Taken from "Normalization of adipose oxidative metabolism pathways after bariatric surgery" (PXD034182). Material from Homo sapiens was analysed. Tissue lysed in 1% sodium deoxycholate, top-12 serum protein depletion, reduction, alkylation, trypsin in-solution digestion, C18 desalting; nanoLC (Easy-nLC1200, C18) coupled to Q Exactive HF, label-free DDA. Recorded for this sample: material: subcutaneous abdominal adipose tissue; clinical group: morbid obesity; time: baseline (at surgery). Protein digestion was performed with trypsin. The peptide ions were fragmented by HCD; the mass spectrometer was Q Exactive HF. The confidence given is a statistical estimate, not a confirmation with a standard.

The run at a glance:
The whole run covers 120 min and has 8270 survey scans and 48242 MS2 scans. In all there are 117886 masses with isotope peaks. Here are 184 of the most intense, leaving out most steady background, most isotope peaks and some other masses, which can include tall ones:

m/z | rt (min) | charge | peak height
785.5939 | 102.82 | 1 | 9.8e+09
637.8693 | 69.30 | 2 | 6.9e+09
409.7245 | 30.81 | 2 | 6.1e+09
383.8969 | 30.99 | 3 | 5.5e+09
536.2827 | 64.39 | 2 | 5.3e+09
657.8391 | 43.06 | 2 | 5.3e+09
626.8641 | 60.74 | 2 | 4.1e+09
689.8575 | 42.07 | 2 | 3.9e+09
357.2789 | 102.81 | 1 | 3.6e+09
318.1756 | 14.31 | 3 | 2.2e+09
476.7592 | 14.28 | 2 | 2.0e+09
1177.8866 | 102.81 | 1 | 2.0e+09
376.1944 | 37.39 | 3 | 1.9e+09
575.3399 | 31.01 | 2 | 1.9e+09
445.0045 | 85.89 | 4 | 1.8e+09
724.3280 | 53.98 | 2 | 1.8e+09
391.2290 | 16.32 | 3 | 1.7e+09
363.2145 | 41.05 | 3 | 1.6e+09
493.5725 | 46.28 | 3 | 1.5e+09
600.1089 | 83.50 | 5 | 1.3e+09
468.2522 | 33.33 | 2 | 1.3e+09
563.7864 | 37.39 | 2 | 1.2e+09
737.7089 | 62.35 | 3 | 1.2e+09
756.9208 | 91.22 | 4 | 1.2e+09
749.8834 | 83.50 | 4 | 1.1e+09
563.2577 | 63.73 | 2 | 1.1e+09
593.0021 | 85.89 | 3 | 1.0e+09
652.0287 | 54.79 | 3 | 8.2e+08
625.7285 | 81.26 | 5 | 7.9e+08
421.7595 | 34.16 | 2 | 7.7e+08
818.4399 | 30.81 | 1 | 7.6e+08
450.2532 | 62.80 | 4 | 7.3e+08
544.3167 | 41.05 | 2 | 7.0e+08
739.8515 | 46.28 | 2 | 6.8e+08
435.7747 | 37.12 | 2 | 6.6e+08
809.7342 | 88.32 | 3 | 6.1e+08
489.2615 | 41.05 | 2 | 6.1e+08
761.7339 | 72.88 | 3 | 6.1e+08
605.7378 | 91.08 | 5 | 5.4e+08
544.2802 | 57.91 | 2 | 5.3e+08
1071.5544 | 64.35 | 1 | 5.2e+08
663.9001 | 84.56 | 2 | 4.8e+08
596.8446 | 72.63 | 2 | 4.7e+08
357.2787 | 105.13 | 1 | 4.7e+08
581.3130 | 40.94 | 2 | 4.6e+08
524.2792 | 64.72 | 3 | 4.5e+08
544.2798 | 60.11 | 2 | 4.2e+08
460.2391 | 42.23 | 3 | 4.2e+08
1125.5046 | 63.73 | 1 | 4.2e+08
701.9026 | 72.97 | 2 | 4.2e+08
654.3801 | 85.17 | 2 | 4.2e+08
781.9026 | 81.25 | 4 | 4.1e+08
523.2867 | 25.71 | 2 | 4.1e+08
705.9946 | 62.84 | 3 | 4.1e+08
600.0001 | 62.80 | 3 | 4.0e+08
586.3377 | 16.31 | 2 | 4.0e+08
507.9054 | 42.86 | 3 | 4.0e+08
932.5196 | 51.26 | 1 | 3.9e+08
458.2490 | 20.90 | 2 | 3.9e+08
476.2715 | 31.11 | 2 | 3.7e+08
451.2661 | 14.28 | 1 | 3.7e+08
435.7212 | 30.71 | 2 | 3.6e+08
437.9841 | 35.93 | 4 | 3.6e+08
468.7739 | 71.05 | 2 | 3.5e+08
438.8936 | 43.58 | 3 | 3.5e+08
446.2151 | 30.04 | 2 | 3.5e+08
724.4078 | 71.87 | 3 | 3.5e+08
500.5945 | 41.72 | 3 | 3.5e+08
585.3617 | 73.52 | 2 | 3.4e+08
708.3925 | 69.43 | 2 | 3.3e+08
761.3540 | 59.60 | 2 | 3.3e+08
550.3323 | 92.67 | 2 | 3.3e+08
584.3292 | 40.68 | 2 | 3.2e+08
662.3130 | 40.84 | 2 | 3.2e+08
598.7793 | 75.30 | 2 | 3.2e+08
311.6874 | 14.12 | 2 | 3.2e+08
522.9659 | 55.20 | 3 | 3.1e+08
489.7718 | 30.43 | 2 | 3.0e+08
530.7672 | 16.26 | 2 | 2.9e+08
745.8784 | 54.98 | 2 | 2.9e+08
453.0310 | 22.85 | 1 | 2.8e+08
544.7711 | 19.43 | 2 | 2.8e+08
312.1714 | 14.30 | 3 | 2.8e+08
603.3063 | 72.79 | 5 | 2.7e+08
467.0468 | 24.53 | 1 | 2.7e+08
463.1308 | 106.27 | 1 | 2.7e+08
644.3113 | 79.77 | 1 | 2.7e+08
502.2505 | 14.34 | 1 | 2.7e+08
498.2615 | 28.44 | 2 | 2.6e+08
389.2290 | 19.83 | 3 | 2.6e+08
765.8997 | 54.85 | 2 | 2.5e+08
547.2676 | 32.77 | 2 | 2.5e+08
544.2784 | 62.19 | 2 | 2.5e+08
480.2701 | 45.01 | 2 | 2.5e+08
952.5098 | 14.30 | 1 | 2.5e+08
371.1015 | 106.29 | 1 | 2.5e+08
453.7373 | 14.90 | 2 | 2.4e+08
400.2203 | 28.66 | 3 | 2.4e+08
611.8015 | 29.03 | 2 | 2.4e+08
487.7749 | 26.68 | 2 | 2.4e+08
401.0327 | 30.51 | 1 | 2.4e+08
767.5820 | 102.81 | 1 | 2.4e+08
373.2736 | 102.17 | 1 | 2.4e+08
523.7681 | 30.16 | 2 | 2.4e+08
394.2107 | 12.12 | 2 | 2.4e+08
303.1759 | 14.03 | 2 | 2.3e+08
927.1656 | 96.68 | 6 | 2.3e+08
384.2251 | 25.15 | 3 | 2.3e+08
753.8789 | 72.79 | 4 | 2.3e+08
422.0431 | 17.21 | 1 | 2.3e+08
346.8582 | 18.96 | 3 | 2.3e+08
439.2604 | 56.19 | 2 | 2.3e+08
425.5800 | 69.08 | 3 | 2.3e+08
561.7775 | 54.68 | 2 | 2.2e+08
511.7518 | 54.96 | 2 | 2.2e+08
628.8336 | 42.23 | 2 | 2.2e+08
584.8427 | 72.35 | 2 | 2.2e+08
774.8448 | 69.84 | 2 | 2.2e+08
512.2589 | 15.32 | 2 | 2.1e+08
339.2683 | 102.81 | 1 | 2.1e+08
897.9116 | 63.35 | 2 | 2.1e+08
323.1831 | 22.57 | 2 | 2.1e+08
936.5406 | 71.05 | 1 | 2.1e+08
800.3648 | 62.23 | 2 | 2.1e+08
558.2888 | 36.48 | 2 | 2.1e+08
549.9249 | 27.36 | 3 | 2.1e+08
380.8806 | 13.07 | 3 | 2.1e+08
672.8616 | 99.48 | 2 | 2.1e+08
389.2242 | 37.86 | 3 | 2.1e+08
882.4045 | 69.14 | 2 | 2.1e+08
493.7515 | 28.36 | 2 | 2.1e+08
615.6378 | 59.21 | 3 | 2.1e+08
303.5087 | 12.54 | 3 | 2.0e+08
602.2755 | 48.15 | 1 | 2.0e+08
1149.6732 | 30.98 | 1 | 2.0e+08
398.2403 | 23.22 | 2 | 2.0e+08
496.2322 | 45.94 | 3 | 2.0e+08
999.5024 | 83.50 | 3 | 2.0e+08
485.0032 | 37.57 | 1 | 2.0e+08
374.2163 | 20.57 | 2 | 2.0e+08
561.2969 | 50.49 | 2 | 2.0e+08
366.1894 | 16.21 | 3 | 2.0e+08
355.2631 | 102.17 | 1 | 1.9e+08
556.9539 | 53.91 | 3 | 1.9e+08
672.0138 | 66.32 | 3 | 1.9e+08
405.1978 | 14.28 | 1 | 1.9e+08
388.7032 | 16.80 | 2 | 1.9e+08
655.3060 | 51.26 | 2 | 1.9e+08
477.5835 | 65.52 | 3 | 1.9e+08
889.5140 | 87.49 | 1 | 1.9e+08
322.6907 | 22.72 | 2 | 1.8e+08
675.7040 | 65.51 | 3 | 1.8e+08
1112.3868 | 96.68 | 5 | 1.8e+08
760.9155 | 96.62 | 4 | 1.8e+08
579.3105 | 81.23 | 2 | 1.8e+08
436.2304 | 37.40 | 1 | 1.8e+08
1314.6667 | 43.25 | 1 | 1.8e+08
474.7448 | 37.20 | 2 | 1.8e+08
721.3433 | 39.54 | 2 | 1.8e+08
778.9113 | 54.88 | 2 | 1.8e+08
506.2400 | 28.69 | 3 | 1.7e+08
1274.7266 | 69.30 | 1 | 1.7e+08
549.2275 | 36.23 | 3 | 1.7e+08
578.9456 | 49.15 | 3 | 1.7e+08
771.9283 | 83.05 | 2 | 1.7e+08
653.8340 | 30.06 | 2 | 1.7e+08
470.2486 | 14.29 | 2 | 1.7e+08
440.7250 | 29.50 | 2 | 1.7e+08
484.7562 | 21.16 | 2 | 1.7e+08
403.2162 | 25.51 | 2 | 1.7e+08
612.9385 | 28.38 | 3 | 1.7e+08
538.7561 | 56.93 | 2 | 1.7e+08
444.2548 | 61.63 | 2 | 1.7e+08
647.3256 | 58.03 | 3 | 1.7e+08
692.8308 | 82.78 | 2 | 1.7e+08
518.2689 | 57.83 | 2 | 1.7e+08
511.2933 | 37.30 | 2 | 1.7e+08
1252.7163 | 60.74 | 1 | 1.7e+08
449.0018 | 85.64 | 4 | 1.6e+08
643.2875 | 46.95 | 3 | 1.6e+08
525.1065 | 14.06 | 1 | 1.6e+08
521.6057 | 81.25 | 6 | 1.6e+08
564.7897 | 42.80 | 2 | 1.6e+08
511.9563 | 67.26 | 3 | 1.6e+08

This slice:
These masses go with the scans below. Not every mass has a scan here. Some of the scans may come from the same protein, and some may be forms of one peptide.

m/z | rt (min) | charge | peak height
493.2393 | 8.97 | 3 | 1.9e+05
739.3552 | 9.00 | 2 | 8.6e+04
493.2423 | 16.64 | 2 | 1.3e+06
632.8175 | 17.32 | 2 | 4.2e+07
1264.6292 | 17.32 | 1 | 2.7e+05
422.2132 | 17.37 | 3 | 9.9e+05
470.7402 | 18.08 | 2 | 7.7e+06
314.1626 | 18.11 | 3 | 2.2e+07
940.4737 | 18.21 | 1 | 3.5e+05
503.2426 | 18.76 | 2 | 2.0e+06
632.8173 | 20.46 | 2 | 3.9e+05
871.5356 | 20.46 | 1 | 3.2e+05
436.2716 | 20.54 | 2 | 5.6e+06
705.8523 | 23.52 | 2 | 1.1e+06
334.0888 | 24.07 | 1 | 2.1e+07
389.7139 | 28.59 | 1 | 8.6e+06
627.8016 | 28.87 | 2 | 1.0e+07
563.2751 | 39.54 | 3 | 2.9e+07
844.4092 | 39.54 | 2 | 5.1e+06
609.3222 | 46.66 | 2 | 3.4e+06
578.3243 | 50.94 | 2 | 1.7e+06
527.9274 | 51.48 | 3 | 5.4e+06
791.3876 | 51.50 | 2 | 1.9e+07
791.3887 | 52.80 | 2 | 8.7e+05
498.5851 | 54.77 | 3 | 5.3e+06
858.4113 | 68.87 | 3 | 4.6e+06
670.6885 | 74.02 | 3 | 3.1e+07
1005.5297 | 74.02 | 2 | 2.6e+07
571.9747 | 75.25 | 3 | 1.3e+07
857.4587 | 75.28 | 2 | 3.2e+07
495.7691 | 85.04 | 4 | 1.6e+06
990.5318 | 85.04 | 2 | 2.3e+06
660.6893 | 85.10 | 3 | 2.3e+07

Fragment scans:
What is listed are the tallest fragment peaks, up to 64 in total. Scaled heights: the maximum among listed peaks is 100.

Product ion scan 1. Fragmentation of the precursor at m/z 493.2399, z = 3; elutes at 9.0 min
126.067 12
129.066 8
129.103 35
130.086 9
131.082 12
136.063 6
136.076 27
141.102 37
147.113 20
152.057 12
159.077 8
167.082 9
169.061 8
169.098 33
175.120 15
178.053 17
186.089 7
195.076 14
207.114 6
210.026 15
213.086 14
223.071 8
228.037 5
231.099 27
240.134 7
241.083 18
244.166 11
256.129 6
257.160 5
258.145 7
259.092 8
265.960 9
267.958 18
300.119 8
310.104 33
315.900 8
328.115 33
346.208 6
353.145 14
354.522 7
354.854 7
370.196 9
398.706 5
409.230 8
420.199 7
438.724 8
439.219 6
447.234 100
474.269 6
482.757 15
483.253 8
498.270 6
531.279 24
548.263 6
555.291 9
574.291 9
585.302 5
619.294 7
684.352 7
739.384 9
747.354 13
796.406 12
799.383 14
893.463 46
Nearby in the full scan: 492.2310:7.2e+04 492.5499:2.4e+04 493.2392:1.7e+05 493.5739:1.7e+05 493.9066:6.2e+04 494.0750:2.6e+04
Peak annotations: 147.113 y1 | 346.208 y3 | 474.269 y4 | 739.384 y6 | 370.196 y6++ | 796.406 y7 | 398.706 y7++ | 893.463 y8 | 447.234 y8++ | 482.757 y9++ | 531.279 y10++ | 259.092 b2 | 129.103 y1-H2O | 130.086 y1-NH3 | 257.160 y2-H2O | 258.145 y2-NH3 | 585.302 y5-NH3 | 438.724 y8-NH3++ | 241.083 b2-H2O | 328.115 b3-H2O | 231.099 a2 | 131.082 int. SA-CO | 141.102 int. AP-CO | 159.077 int. SA | 169.098 int. AP | 240.134 int. APA | 256.129 int. SAP | 420.199 int. PGHQ | 548.263 int. PGHQQ | 619.294 int. PGHQQA
Best hit: EESAPAPGHQQAQK, secure, 99%
From: Perilipin-1 (PLIN1, O60240)

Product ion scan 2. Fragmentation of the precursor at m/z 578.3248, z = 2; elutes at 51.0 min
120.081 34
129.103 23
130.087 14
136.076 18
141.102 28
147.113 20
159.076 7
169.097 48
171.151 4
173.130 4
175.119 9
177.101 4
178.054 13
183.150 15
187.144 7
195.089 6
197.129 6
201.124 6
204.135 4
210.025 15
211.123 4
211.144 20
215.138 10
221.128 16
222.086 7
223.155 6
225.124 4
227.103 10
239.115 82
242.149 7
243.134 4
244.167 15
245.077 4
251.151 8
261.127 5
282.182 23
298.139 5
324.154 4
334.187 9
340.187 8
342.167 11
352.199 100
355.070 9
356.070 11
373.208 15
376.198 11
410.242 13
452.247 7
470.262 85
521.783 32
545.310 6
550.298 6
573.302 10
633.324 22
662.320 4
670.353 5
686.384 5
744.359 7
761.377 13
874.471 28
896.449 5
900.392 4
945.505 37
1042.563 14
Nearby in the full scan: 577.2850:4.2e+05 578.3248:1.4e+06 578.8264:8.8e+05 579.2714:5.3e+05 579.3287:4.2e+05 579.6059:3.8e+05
Peak annotations: 147.113 y1 | 373.208 y3 | 470.262 y4 | 633.324 y5 | 761.377 y6 | 874.471 y7 | 945.505 y8 | 1042.563 y9 | 521.783 y9++ | 211.144 b2 | 282.182 b3 | 686.384 b6 | 129.103 y1-H2O | 130.087 y1-NH3 | 452.247 y4-H2O | 744.359 y6-NH3 | 183.150 a2 | 324.154 int. PPE | 410.242 int. PALQ | 573.302 int. PALQY | 670.353 int. PALQYP | 136.076 imm Y
Best hit: IPALQYPPEK, secure, 99%
From: Perilipin-1 (PLIN1, O60240)

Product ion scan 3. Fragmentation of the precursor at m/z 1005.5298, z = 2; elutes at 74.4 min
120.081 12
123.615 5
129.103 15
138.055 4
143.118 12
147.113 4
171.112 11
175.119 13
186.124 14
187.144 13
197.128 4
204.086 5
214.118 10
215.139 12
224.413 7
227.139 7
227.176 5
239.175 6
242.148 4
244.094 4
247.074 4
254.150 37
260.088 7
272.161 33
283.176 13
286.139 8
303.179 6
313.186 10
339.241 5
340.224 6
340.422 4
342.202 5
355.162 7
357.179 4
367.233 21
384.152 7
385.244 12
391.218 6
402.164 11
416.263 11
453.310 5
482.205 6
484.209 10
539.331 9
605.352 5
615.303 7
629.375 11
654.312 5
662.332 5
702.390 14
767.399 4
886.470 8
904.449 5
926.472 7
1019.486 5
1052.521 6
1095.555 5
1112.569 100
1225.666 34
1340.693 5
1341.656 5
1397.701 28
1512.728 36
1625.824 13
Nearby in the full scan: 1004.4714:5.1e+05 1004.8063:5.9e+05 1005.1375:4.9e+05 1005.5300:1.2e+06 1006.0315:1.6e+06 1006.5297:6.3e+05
Peak annotations: 175.119 y1 | 303.179 y2 | 416.263 y3 | 629.375 y5 | 886.470 y7 | 1112.569 y9 | 1225.666 y10 | 1340.693 y11 | 1397.701 y12 | 1512.728 y13 | 1625.824 y14 | 171.112 b2 | 272.161 b3 | 385.244 b4 | 1095.555 y9-NH3 | 662.332 y11-NH3++ | 254.150 b3-H2O | 367.233 b4-H2O | 767.399 b8-H2O | 143.118 a2 | 186.124 int. NV-CO | 187.144 int. LT-CO | 197.128 int. LT-H2O | 214.118 int. NV | 215.139 int. LT | 227.176 int. LL | 242.148 int. LQ | 244.094 int. EN | 286.139 int. LDG | 342.202 int. LLD | 355.162 int. PEQ
Best hit: GLTLLDGDLPEQENVLQR, secure, 99%
From: Perilipin-1 (PLIN1, O60240)

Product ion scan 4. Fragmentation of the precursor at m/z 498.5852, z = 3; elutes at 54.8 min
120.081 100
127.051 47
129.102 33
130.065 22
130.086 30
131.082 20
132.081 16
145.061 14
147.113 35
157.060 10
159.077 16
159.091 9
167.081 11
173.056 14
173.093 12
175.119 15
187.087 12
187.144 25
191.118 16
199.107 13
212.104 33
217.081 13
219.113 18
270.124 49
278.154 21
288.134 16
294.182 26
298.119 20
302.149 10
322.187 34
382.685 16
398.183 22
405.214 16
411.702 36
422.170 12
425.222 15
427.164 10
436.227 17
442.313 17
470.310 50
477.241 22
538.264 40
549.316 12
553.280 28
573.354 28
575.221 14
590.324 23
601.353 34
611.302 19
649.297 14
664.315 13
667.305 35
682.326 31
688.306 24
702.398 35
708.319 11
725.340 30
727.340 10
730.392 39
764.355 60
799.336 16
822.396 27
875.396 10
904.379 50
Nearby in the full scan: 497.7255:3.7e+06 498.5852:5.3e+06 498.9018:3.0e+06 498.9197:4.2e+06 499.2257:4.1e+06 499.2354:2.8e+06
Peak annotations: 175.119 y1 | 322.187 y2 | 538.264 y4 | 667.305 y5 | 764.355 y6 | 382.685 y6++ | 470.310 b4 | 601.353 b5 | 730.392 b6 | 649.297 y5-H2O | 875.396 y7-H2O | 405.214 b7-H2O++ | 442.313 a4 | 573.354 a5 | 702.398 a6 | 120.081 imm F
Best hit: RLSLMEPESEFR, secure, 99%
From: Perilipin-1 (PLIN1, O60240)

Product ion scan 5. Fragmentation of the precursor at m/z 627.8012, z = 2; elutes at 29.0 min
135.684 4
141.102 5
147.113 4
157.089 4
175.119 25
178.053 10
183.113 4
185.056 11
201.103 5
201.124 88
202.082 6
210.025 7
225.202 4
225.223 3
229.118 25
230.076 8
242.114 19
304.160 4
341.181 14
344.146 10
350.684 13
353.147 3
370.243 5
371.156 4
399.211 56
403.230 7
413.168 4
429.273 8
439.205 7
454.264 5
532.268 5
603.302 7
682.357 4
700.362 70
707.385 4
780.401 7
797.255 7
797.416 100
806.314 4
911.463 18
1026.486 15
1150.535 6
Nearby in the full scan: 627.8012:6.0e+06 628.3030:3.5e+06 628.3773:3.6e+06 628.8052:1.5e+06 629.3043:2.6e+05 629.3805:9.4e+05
Peak annotations: 175.119 y1 | 304.160 y2 | 403.230 y3 | 532.268 y4 | 700.362 y6 | 350.684 y6++ | 797.416 y7 | 399.211 y7++ | 911.463 y8 | 1026.486 y9 | 229.118 b2 | 344.146 b3 | 682.357 y6-H2O | 201.124 a2 | 202.082 int. DN-CO | 230.076 int. DN
Best hit: DIDNPPAEVER, secure, 99%
From: Perilipin-1 (PLIN1, O60240)

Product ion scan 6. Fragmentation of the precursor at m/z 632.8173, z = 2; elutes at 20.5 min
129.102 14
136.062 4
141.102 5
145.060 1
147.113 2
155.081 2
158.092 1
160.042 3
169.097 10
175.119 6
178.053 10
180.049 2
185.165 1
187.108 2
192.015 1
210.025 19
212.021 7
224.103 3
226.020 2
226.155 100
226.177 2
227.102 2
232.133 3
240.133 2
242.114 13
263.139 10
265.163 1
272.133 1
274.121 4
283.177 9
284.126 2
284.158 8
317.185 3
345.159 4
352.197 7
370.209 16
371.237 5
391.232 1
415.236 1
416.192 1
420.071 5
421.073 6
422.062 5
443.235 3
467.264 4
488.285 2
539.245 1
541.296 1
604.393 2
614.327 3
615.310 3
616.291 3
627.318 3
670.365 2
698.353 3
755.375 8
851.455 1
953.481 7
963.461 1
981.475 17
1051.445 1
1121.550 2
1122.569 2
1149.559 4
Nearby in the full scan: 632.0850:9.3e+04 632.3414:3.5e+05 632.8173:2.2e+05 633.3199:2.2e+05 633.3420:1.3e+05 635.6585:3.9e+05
Peak annotations: 187.108 y2 | 284.158 y3 | 443.235 b5 | 627.318 b7 | 698.353 b8 | 755.375 b9 | 981.475 b11 | 1149.559 b13 | 169.097 y2-H2O | 963.461 b11-H2O | 415.236 a5 | 953.481 a11
Best hit: RASGAPSAGPEPAP, probable, 90%
From: Perilipin-1 (PLIN1, O60240)

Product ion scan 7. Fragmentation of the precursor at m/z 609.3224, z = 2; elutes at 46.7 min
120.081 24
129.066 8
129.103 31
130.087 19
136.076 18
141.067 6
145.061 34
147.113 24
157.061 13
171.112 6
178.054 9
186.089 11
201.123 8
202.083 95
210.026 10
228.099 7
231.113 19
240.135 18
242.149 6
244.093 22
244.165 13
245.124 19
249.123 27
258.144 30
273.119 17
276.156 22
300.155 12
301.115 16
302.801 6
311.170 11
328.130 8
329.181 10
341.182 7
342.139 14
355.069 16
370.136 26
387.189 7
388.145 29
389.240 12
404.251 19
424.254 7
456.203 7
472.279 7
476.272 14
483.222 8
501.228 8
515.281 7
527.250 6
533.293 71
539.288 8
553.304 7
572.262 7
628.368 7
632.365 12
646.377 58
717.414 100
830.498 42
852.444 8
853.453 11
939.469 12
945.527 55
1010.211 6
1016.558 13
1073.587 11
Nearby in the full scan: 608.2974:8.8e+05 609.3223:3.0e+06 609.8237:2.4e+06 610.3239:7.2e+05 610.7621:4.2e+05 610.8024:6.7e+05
Peak annotations: 147.113 y1 | 276.156 y2 | 389.240 y3 | 476.272 y4 | 533.293 y5 | 646.377 y6 | 717.414 y7 | 830.498 y8 | 945.527 y9 | 1016.558 y10 | 1073.587 y11 | 145.061 b2 | 202.083 b3 | 273.119 b4 | 388.145 b5 | 501.228 b6 | 572.262 b7 | 129.103 y1-H2O | 130.087 y1-NH3 | 258.144 y2-H2O | 515.281 y5-H2O | 628.368 y6-H2O | 370.136 b5-H2O | 483.222 b6-H2O | 245.124 a4 | 129.066 int. GA | 171.112 int. LG | 186.089 int. GGA | 201.123 int. SI | 242.149 int. ALG | 244.093 int. GAD | 300.155 int. ADL | 301.115 int. GGAD | 329.181 int. ALGS | 387.189 int. GSIE
Best hit: SGGADLALGSIEK, secure, 99%
From: Perilipin-1 (PLIN1, O60240)

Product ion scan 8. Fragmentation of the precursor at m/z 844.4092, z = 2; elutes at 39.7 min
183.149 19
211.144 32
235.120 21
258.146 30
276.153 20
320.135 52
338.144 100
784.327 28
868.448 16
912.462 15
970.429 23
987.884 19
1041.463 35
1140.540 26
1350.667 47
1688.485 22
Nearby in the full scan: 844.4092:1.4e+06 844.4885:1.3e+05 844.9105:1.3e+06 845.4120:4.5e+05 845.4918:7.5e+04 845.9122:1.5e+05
Peak annotations: 276.153 y2 | 784.327 y6 | 970.429 y8 | 1041.463 y9 | 1140.540 y10 | 1350.667 y12 | 338.144 b3 | 258.146 y2-H2O | 320.135 b3-H2O | 183.149 int. PL-CO | 211.144 int. PL | 235.120 int. HP
Best hit: EAHPLVASVC(cam)NAYEK, probable, 90%
From: Perilipin-1 (PLIN1, O60240)

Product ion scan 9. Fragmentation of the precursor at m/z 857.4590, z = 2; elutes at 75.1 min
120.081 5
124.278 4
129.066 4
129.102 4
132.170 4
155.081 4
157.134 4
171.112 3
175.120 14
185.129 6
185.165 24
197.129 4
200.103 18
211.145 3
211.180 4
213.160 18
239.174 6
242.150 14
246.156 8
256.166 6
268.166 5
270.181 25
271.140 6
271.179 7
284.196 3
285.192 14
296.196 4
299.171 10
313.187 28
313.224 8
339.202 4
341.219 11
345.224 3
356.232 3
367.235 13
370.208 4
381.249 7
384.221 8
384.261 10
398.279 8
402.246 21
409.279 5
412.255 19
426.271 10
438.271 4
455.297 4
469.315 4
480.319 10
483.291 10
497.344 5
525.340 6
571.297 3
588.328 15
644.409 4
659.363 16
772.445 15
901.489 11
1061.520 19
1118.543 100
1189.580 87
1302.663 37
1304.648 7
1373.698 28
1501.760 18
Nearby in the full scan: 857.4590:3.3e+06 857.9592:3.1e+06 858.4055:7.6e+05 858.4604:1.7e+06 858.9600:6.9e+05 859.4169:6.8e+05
Peak annotations: 175.120 y1 | 246.156 y2 | 345.224 y3 | 402.246 y4 | 588.328 y5 | 659.363 y6 | 772.445 y7 | 901.489 y8 | 1061.520 y9 | 1118.543 y10 | 1189.580 y11 | 1302.663 y12 | 1373.698 y13 | 1501.760 y15 | 213.160 b2 | 270.181 b3 | 341.219 b4 | 412.255 b5 | 525.340 b6 | 571.297 y5-NH3 | 185.165 a2 | 313.224 a4 | 384.261 a5 | 497.344 a6 | 129.066 int. GA | 157.134 int. AL-CO | 171.112 int. LG | 185.129 int. AL | 200.103 int. GAA | 242.150 int. LGA | 256.166 int. AAL | 313.187 int. LGAA
Best hit: VLGAALAGC(cam)ELAWGVAR, secure, 99%
From: Perilipin-1 (PLIN1, O60240)

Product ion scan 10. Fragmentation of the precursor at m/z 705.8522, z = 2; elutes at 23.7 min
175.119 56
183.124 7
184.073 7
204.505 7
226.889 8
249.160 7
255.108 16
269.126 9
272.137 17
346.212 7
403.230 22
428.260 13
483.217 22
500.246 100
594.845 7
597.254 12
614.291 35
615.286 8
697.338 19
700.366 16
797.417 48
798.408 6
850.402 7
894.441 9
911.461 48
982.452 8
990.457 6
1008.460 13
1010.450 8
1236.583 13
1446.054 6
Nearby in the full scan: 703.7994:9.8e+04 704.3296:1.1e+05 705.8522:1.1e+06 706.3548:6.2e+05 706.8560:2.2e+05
Against scan 5, the neutral mass is about 156.10 Da heavier. The peaks in common include that scan's y1, y3, y6, y7 and y8. Moved by the same mass: scan 5's b3 to 500.246 (b4 here).
Peak annotations: 175.119 y1 | 403.230 y3 | 700.366 y6 | 797.417 y7 | 911.461 y8 | 272.137 b2 | 500.246 b4 | 614.291 b5 | 1236.583 b11 | 894.441 y8-NH3 | 255.108 b2-NH3 | 483.217 b4-NH3 | 990.457 b9-H2O | 697.338 p-NH3++
Best hit: RDIDNPPAEVER, secure, 99%
From: Perilipin-1 (PLIN1, O60240)

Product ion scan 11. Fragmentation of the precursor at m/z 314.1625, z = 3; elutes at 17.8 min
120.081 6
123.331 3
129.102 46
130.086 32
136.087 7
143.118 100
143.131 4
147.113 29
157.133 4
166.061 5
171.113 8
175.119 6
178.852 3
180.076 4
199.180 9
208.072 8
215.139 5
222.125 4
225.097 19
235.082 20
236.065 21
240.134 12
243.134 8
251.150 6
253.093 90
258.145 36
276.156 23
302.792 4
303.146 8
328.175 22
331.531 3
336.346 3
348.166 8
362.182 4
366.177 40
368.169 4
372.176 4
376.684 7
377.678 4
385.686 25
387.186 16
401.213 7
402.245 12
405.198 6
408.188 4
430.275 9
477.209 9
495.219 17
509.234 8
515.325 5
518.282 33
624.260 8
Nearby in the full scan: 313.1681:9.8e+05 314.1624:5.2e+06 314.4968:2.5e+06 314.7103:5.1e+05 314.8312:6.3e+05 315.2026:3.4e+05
Peak annotations: 147.113 y1 | 276.156 y2 | 405.198 y3 | 518.282 y4 | 328.175 y5++ | 385.686 y6++ | 171.113 b2 | 129.102 y1-H2O | 130.086 y1-NH3 | 387.186 y3-H2O | 376.684 y6-H2O++ | 143.118 a2 | 258.145 a3 | 215.139 int. LE-CO | 225.097 int. DH-CO | 243.134 int. LE | 251.150 int. HL | 253.093 int. DH | 366.177 int. LDH | 372.176 int. LEE | 495.219 int. DHLE | 509.234 int. HLEE
Best hit: GLDHLEEK, secure, 99%
From: Perilipin-1 (PLIN1, O60240)

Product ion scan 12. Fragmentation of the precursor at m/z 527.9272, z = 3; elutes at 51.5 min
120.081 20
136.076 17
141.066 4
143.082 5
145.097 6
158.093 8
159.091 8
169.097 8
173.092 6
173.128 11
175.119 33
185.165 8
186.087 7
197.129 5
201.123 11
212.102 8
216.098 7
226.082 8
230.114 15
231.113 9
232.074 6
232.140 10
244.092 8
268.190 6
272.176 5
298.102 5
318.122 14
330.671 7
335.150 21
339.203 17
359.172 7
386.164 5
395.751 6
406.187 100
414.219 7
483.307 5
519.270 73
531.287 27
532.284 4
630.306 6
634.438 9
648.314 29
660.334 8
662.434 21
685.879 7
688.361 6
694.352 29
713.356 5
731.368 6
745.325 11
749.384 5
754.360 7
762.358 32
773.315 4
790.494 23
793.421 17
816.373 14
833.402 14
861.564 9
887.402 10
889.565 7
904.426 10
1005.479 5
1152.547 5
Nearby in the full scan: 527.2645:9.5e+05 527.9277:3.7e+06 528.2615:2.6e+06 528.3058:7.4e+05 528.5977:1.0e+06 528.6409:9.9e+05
Peak annotations: 175.119 y1 | 335.150 y2 | 406.187 y3 | 519.270 y4 | 648.314 y5 | 762.358 y6 | 904.426 y8 | 1005.479 y9 | 1152.547 y10 | 201.123 b2 | 749.384 b7 | 158.093 y1-NH3 | 318.122 y2-NH3 | 630.306 y5-H2O | 745.325 y6-NH3 | 816.373 y7-NH3 | 887.402 y8-NH3 | 660.334 b6-H2O | 731.368 b7-H2O | 173.128 a2 | 143.082 int. AA | 145.097 int. TA-CO | 173.092 int. TA | 186.087 int. AN | 212.102 int. TQ-H2O | 216.098 int. NE-CO | 226.082 int. NE-H2O | 230.114 int. TQ | 232.074 int. AC(cam) | 244.092 int. NE | 120.081 imm F
Best hit: LSTQFTAANELAC(cam)R, secure, 99%
From: Perilipin-1 (PLIN1, O60240)

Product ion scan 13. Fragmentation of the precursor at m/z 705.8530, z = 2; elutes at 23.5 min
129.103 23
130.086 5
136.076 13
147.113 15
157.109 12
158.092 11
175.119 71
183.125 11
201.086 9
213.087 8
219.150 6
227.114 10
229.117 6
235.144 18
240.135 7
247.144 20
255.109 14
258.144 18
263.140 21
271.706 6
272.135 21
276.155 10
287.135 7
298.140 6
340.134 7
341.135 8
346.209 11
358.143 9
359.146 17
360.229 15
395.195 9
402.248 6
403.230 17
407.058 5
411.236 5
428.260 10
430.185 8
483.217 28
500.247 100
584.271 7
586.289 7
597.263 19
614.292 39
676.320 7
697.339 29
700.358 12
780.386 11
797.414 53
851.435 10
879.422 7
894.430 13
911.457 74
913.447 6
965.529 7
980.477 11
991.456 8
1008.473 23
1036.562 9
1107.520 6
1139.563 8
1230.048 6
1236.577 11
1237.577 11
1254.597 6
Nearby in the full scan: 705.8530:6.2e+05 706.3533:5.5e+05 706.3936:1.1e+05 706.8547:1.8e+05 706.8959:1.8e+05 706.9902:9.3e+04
Same precursor as scan 10 and at about the same time. Recurring here: scan 10's b4, b5, b11, y1, y3, y6, y7 and y8.
Peak annotations: 175.119 y1 | 403.230 y3 | 700.358 y6 | 797.414 y7 | 911.457 y8 | 1139.563 y10 | 1254.597 y11 | 272.135 b2 | 500.247 b4 | 614.292 b5 | 879.422 b8 | 1008.473 b9 | 1236.577 b11 | 157.109 y1-H2O | 158.092 y1-NH3 | 287.135 y2-NH3 | 586.289 y5-NH3 | 780.386 y7-NH3 | 894.430 y8-NH3 | 1237.577 y11-NH3 | 255.109 b2-NH3 | 483.217 b4-NH3 | 597.263 b5-NH3 | 991.456 b9-NH3 | 851.435 a8 | 980.477 a9 | 697.339 p-NH3++ | 201.086 int. AE | 229.117 int. DI | 298.140 int. PAE | 395.195 int. PPAE
Best hit: RDIDNPPAEVER, secure, 99%
From: Perilipin-1 (PLIN1, O60240)

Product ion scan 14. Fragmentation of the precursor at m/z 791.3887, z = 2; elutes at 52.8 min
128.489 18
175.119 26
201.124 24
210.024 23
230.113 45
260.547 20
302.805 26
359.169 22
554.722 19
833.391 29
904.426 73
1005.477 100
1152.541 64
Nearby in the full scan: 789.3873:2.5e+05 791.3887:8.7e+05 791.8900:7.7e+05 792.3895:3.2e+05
The same neutral mass as scan 12, in a different charge state. Shared peaks include that scan's b2, y1, y8, y9 and y10.
Peak annotations: 175.119 y1 | 833.391 y7 | 904.426 y8 | 1005.477 y9 | 1152.541 y10 | 201.124 b2 | 230.113 int. TQ
Best hit: LSTQFTAANELAC(cam)R, probable, 90%
From: Perilipin-1 (PLIN1, O60240)

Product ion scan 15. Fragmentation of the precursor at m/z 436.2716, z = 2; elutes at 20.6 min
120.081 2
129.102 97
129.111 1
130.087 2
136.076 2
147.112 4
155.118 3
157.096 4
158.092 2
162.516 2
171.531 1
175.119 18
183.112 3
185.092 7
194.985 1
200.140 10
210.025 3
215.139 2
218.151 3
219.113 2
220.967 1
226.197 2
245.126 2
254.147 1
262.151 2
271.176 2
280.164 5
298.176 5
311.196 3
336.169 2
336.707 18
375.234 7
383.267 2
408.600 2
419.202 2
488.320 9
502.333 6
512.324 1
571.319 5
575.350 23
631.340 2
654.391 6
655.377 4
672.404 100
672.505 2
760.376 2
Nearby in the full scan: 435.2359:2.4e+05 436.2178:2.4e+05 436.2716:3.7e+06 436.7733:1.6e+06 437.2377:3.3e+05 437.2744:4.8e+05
Peak annotations: 175.119 y1 | 262.151 y2 | 375.234 y3 | 488.320 y4 | 575.350 y5 | 672.404 y6 | 336.707 y6++ | 200.140 b2 | 158.092 y1-NH3 | 245.126 y2-NH3 | 654.391 y6-H2O | 655.377 y6-NH3 | 183.112 b2-NH3 | 280.164 b3-NH3 | 157.096 int. PS-CO | 185.092 int. PS | 298.176 int. PSL
Best hit: AKPSLLSR, secure, 99%
From: Perilipin-1 (PLIN1, O60240)

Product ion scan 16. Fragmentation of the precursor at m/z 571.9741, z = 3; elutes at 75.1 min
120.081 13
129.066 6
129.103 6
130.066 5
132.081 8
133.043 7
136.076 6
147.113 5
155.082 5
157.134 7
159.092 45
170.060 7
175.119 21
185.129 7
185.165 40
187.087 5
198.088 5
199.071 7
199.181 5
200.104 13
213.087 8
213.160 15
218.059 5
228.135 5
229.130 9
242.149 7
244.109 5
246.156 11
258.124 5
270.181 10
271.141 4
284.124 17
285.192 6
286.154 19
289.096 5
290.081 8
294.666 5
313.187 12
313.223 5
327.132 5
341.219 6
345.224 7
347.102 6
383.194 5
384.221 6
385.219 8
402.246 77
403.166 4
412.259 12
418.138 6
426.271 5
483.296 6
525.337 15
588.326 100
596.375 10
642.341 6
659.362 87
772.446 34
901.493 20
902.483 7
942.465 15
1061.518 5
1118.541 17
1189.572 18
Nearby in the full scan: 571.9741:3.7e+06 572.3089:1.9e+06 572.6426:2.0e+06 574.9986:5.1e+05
The same neutral mass as scan 9, in a different charge state and at about the same time. The peaks in common include that scan's y4, y5, y6, y7, y8, y9, y10 and y11.
Peak annotations: 175.119 y1 | 246.156 y2 | 345.224 y3 | 402.246 y4 | 588.326 y5 | 294.666 y5++ | 659.362 y6 | 772.446 y7 | 901.493 y8 | 1061.518 y9 | 1118.541 y10 | 1189.572 y11 | 213.160 b2 | 270.181 b3 | 341.219 b4 | 412.259 b5 | 525.337 b6 | 596.375 b7 | 942.465 b10 | 229.130 y2-NH3 | 385.219 y4-NH3 | 286.154 y5-NH3++ | 642.341 y6-NH3 | 185.165 a2 | 313.223 a4 | 129.066 int. GA | 157.134 int. AL-CO | 185.129 int. AL | 200.104 int. GAA | 218.059 int. GC(cam) | 228.135 int. GVA | 242.149 int. LGA | 244.109 int. WG | 258.124 int. AW | 289.096 int. AGC(cam) | 290.081 int. C(cam)E | 313.187 int. LGAA | 347.102 int. GC(cam)E | 403.166 int. C(cam)EL | 418.138 int. AGC(cam)E | 133.043 imm C(cam) | 159.092 imm W
Best hit: VLGAALAGC(cam)ELAWGVAR, secure, 99%
From: Perilipin-1 (PLIN1, O60240)

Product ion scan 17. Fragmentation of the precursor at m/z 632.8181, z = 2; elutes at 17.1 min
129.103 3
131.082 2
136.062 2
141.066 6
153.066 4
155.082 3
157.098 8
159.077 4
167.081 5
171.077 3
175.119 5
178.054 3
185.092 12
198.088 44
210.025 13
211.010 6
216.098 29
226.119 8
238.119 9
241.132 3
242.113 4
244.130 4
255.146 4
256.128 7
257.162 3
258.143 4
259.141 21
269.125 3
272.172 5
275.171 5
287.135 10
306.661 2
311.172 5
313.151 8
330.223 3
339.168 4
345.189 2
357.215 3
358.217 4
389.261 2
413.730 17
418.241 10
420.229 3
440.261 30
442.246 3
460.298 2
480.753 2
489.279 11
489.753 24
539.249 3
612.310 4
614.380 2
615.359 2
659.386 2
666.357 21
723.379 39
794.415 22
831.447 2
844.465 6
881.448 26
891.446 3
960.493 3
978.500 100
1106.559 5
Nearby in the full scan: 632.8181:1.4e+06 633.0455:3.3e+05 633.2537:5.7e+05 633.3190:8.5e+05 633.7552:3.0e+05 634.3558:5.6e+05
Peak annotations: 175.119 y1 | 272.172 y2 | 440.261 y4 | 666.357 y6 | 723.379 y7 | 794.415 y8 | 881.448 y9 | 978.500 y10 | 489.753 y10++ | 1106.559 y12 | 159.077 b2 | 216.098 b3 | 287.135 b4 | 255.146 y2-NH3 | 960.493 y10-H2O | 480.753 y10-H2O++ | 141.066 b2-H2O | 198.088 b3-H2O | 269.125 b4-H2O | 131.082 a2 | 259.141 a4 | 155.082 int. GP | 157.098 int. PS-CO | 167.081 int. PS-H2O | 185.092 int. PS | 226.119 int. GAP | 238.119 int. APS-H2O | 256.128 int. APS | 313.151 int. SGAP | 539.249 int. PSAGPE
Best hit: ASGAPSAGPEPAPR, secure, 99%
From: Perilipin-1 (PLIN1, O60240)

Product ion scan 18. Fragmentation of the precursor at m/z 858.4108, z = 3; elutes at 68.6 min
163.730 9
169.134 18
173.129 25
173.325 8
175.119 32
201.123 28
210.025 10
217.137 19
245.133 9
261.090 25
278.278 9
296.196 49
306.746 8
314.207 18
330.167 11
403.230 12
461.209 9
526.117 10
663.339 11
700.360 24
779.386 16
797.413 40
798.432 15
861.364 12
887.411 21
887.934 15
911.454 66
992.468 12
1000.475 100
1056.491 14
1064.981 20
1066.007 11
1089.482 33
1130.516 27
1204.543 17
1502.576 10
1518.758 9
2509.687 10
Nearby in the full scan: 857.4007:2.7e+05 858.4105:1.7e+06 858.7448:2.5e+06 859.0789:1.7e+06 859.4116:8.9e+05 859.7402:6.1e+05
Compared with scan 13, this peptide measures about 1162.52 Da heavier. The peaks in common include scan 13's y1, y3, y6, y7 and y8.
Peak annotations: 175.119 y1 | 403.230 y3 | 700.360 y6 | 797.413 y7 | 911.454 y8 | 779.386 y13++ | 1000.475 y17++ | 1064.981 y18++ | 1130.516 y19++ | 201.123 b2 | 314.207 b3 | 887.411 b8 | 1056.491 y18-NH3++ | 296.196 b3-H2O | 173.129 a2 | 217.137 int. LM-CO | 245.133 int. LM | 261.090 int. ME | 461.209 int. SLME
Best hit: LSLMEPESEFRDIDNPPAEVER, secure, 99%
From: Perilipin-1 (PLIN1, O60240)

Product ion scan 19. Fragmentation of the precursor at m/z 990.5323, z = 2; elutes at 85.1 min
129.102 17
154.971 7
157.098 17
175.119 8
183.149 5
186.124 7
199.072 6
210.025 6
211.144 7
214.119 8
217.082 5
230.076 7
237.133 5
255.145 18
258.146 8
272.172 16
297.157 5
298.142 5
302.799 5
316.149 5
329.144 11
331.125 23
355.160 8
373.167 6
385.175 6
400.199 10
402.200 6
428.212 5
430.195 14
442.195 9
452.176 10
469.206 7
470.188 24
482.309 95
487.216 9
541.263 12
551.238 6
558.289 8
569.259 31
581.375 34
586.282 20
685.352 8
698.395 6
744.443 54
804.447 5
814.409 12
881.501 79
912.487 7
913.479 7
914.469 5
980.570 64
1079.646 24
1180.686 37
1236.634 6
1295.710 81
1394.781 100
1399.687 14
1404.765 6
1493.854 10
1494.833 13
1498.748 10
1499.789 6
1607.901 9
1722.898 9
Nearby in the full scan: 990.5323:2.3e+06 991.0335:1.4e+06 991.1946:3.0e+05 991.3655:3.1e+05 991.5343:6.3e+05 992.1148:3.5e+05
Peak annotations: 175.119 y1 | 272.172 y2 | 482.309 y4 | 581.375 y5 | 744.443 y6 | 881.501 y7 | 980.570 y8 | 1079.646 y9 | 1180.686 y10 | 1295.710 y11 | 1394.781 y12 | 1493.854 y13 | 1607.901 y14 | 804.447 y14++ | 1722.898 y15 | 912.487 y16++ | 157.098 b2 | 258.146 b3 | 373.167 b4 | 487.216 b5 | 586.282 b6 | 685.352 b7 | 1236.634 b12 | 1399.687 b13 | 1498.748 b14 | 255.145 y2-NH3 | 355.160 b4-H2O | 469.206 b5-H2O | 470.188 b5-NH3 | 569.259 b6-NH3 | 129.102 a2 | 558.289 a6 | 183.149 int. PL-CO | 186.124 int. NV-CO | 199.072 int. TD-H2O | 211.144 int. PL | 214.119 int. NV | 217.082 int. TD | 230.076 int. DN | 237.133 int. VH | 298.142 int. VTD-H2O | 316.149 int. VTD | 329.144 int. DNV | 331.125 int. TDN | 400.199 int. VHY | 428.212 int. DNVV | 430.195 int. VTDN
Best hit: GVTDNVVDTVVHYVPLPR, secure, 99%
From: Perilipin-1 (PLIN1, O60240)

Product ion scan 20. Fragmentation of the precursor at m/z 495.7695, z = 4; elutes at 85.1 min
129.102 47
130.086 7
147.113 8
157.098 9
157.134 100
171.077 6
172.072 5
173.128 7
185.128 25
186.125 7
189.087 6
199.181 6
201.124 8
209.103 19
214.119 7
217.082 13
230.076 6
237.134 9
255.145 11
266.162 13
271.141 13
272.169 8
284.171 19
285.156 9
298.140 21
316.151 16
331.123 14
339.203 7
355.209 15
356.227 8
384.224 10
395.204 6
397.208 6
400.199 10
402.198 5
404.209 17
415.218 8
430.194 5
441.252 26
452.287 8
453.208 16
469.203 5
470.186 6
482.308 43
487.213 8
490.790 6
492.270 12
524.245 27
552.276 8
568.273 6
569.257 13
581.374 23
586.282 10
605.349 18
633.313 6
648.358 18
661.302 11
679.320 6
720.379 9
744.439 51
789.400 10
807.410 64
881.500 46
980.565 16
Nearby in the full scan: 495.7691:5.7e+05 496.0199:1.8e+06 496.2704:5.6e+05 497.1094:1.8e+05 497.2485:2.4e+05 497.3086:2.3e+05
Same neutral mass as scan 19, at another charge and at about the same time. Recurring here: scan 19's b5, b6, y2, y4, y5, y6, y7 and y8.
Peak annotations: 272.169 y2 | 482.308 y4 | 581.374 y5 | 744.439 y6 | 881.500 y7 | 441.252 y7++ | 980.565 y8 | 490.790 y8++ | 648.358 y11++ | 157.098 b2 | 487.213 b5 | 586.282 b6 | 255.145 y2-NH3 | 469.203 b5-H2O | 470.186 b5-NH3 | 568.273 b6-H2O | 569.257 b6-NH3 | 789.400 b15-H2O++ | 129.102 a2 | 298.140 int. VTD-H2O | 316.151 int. VTD | 331.123 int. TDN | 400.199 int. VHY | 415.218 int. VVDT | 430.194 int. VTDN
Best hit: GVTDNVVDTVVHYVPLPR, secure, 99%
From: Perilipin-1 (PLIN1, O60240)

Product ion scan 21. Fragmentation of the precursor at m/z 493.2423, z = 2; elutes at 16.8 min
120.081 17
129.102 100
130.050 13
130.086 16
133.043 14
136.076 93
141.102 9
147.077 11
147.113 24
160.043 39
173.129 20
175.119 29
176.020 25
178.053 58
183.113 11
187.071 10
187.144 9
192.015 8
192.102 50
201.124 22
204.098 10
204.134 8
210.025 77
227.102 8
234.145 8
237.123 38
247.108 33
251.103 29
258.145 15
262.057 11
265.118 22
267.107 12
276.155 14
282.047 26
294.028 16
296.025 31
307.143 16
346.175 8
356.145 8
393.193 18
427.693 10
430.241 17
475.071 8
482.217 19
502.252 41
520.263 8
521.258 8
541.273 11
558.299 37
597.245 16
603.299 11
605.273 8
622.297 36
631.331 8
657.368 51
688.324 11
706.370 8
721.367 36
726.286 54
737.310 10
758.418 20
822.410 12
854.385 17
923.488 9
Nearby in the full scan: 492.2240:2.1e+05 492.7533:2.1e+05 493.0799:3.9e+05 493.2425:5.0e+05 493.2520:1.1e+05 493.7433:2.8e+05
Peak annotations: 175.119 y1 | 393.193 y3 | 622.297 y5 | 721.367 y6 | 822.410 y7 | 265.118 b2 | 430.241 y4-CH4SO | 558.299 y5-CH4SO | 605.273 y5-NH3 | 657.368 y6-CH4SO | 758.418 y7-CH4SO | 247.108 b2-H2O | 346.175 b3-H2O | 237.123 a2 | 136.076 imm Y
Best hit: YTVQTM(ox)AR, secure, 99%
From: Perilipin-1 (PLIN1, O60240)

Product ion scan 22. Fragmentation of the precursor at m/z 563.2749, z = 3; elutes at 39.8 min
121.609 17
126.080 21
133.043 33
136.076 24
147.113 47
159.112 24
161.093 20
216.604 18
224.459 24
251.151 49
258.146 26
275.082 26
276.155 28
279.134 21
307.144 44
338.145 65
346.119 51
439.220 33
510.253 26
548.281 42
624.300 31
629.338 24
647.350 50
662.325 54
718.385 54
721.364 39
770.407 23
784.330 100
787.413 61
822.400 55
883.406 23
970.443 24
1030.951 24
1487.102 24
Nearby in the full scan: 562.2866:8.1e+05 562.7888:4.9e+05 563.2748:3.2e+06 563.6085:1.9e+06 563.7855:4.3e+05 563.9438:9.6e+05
The same neutral mass as scan 8, in a different charge state and at about the same time. Recurring here: scan 8's b3, y2, y6 and y8.
Peak annotations: 147.113 y1 | 276.155 y2 | 439.220 y3 | 510.253 y4 | 624.300 y5 | 784.330 y6 | 883.406 y7 | 970.443 y8 | 338.145 b3 | 548.281 b5 | 647.350 b6 | 718.385 b7 | 258.146 y2-H2O | 629.338 b6-H2O | 787.413 b8-H2O | 275.082 int. C(cam)N | 346.119 int. C(cam)NA | 133.043 imm C(cam) | 136.076 imm Y
Best hit: EAHPLVASVC(cam)NAYEK, secure, 99%
From: Perilipin-1 (PLIN1, O60240)

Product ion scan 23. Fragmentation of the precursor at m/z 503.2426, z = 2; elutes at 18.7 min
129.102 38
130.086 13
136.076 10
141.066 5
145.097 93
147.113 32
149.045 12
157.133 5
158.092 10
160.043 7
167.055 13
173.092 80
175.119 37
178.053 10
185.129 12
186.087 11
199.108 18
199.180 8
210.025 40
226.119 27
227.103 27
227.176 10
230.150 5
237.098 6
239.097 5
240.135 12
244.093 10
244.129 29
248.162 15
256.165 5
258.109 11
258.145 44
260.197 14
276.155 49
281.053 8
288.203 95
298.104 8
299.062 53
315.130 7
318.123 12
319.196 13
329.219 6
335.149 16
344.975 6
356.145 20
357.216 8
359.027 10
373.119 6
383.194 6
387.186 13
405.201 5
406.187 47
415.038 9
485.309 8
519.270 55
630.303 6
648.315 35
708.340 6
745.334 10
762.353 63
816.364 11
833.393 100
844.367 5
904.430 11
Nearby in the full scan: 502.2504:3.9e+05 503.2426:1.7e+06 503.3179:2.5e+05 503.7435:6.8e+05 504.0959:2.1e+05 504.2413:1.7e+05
Compared with scan 12, this peptide measures about 576.29 Da lighter. Shared peaks include that scan's y1, y2, y3, y4, y5, y6 and y8. Moved by the same mass: that scan's b7 to 173.092 (b2 here).
Peak annotations: 175.119 y1 | 335.149 y2 | 406.187 y3 | 519.270 y4 | 648.315 y5 | 762.353 y6 | 833.393 y7 | 904.430 y8 | 173.092 b2 | 244.129 b3 | 158.092 y1-NH3 | 318.123 y2-NH3 | 630.303 y5-H2O | 745.334 y6-NH3 | 816.364 y7-NH3 | 226.119 b3-H2O | 145.097 a2 | 157.133 int. LA-CO | 185.129 int. LA | 186.087 int. AN | 244.093 int. NE | 315.130 int. ANE
Best hit: TAANELAC(cam)R, secure, 99%
From: Perilipin-1 (PLIN1, O60240)

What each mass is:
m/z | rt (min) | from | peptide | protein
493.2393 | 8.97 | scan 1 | EESAPAPGHQQAQK | PLIN1
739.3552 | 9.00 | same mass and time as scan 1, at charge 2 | EESAPAPGHQQAQK | PLIN1
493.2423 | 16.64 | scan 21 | YTVQTM(ox)AR | PLIN1
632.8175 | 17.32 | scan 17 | ASGAPSAGPEPAPR | PLIN1
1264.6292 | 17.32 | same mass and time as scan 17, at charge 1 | ASGAPSAGPEPAPR | PLIN1
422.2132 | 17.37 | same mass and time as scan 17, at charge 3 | ASGAPSAGPEPAPR | PLIN1
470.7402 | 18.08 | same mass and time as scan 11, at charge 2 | GLDHLEEK | PLIN1
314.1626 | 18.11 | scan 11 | GLDHLEEK | PLIN1
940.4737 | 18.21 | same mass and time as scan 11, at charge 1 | GLDHLEEK | PLIN1
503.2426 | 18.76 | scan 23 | TAANELAC(cam)R | PLIN1
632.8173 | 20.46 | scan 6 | RASGAPSAGPEPAP | PLIN1
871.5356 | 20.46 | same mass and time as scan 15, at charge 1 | AKPSLLSR | PLIN1
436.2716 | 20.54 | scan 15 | AKPSLLSR | PLIN1
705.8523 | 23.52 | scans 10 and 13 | RDIDNPPAEVER | PLIN1
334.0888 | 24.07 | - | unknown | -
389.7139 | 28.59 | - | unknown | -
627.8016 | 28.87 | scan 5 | DIDNPPAEVER | PLIN1
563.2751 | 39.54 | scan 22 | EAHPLVASVC(cam)NAYEK | PLIN1
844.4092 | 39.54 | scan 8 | EAHPLVASVC(cam)NAYEK | PLIN1
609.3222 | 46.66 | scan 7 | SGGADLALGSIEK | PLIN1
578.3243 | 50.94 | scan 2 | IPALQYPPEK | PLIN1
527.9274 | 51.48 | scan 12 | LSTQFTAANELAC(cam)R | PLIN1
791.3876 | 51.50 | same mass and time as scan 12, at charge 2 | LSTQFTAANELAC(cam)R | PLIN1
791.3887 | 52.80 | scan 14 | LSTQFTAANELAC(cam)R | PLIN1
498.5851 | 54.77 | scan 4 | RLSLMEPESEFR | PLIN1
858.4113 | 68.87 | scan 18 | LSLMEPESEFRDIDNPPAEVER | PLIN1
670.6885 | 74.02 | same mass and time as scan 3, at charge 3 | GLTLLDGDLPEQENVLQR | PLIN1
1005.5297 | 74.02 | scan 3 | GLTLLDGDLPEQENVLQR | PLIN1
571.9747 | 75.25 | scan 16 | VLGAALAGC(cam)ELAWGVAR | PLIN1
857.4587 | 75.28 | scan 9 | VLGAALAGC(cam)ELAWGVAR | PLIN1
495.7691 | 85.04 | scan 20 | GVTDNVVDTVVHYVPLPR | PLIN1
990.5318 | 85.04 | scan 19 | GVTDNVVDTVVHYVPLPR | PLIN1
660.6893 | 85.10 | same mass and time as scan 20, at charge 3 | GVTDNVVDTVVHYVPLPR | PLIN1

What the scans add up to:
- Scans 1, 2, 3, 4, 5, 6, 7, 8, 9, 10, 11, 12, 13, 14, 15, 16, 17, 18, 19, 20, 21, 22 and 23: 18 peptides of Perilipin-1 (PLIN1, O60240). These scans cover residues 6-23, 46-60, 80-111, 142-158, 174-186, 197-210, 214-221, 232-239, 389-428 and 434-448 of its 522 residues.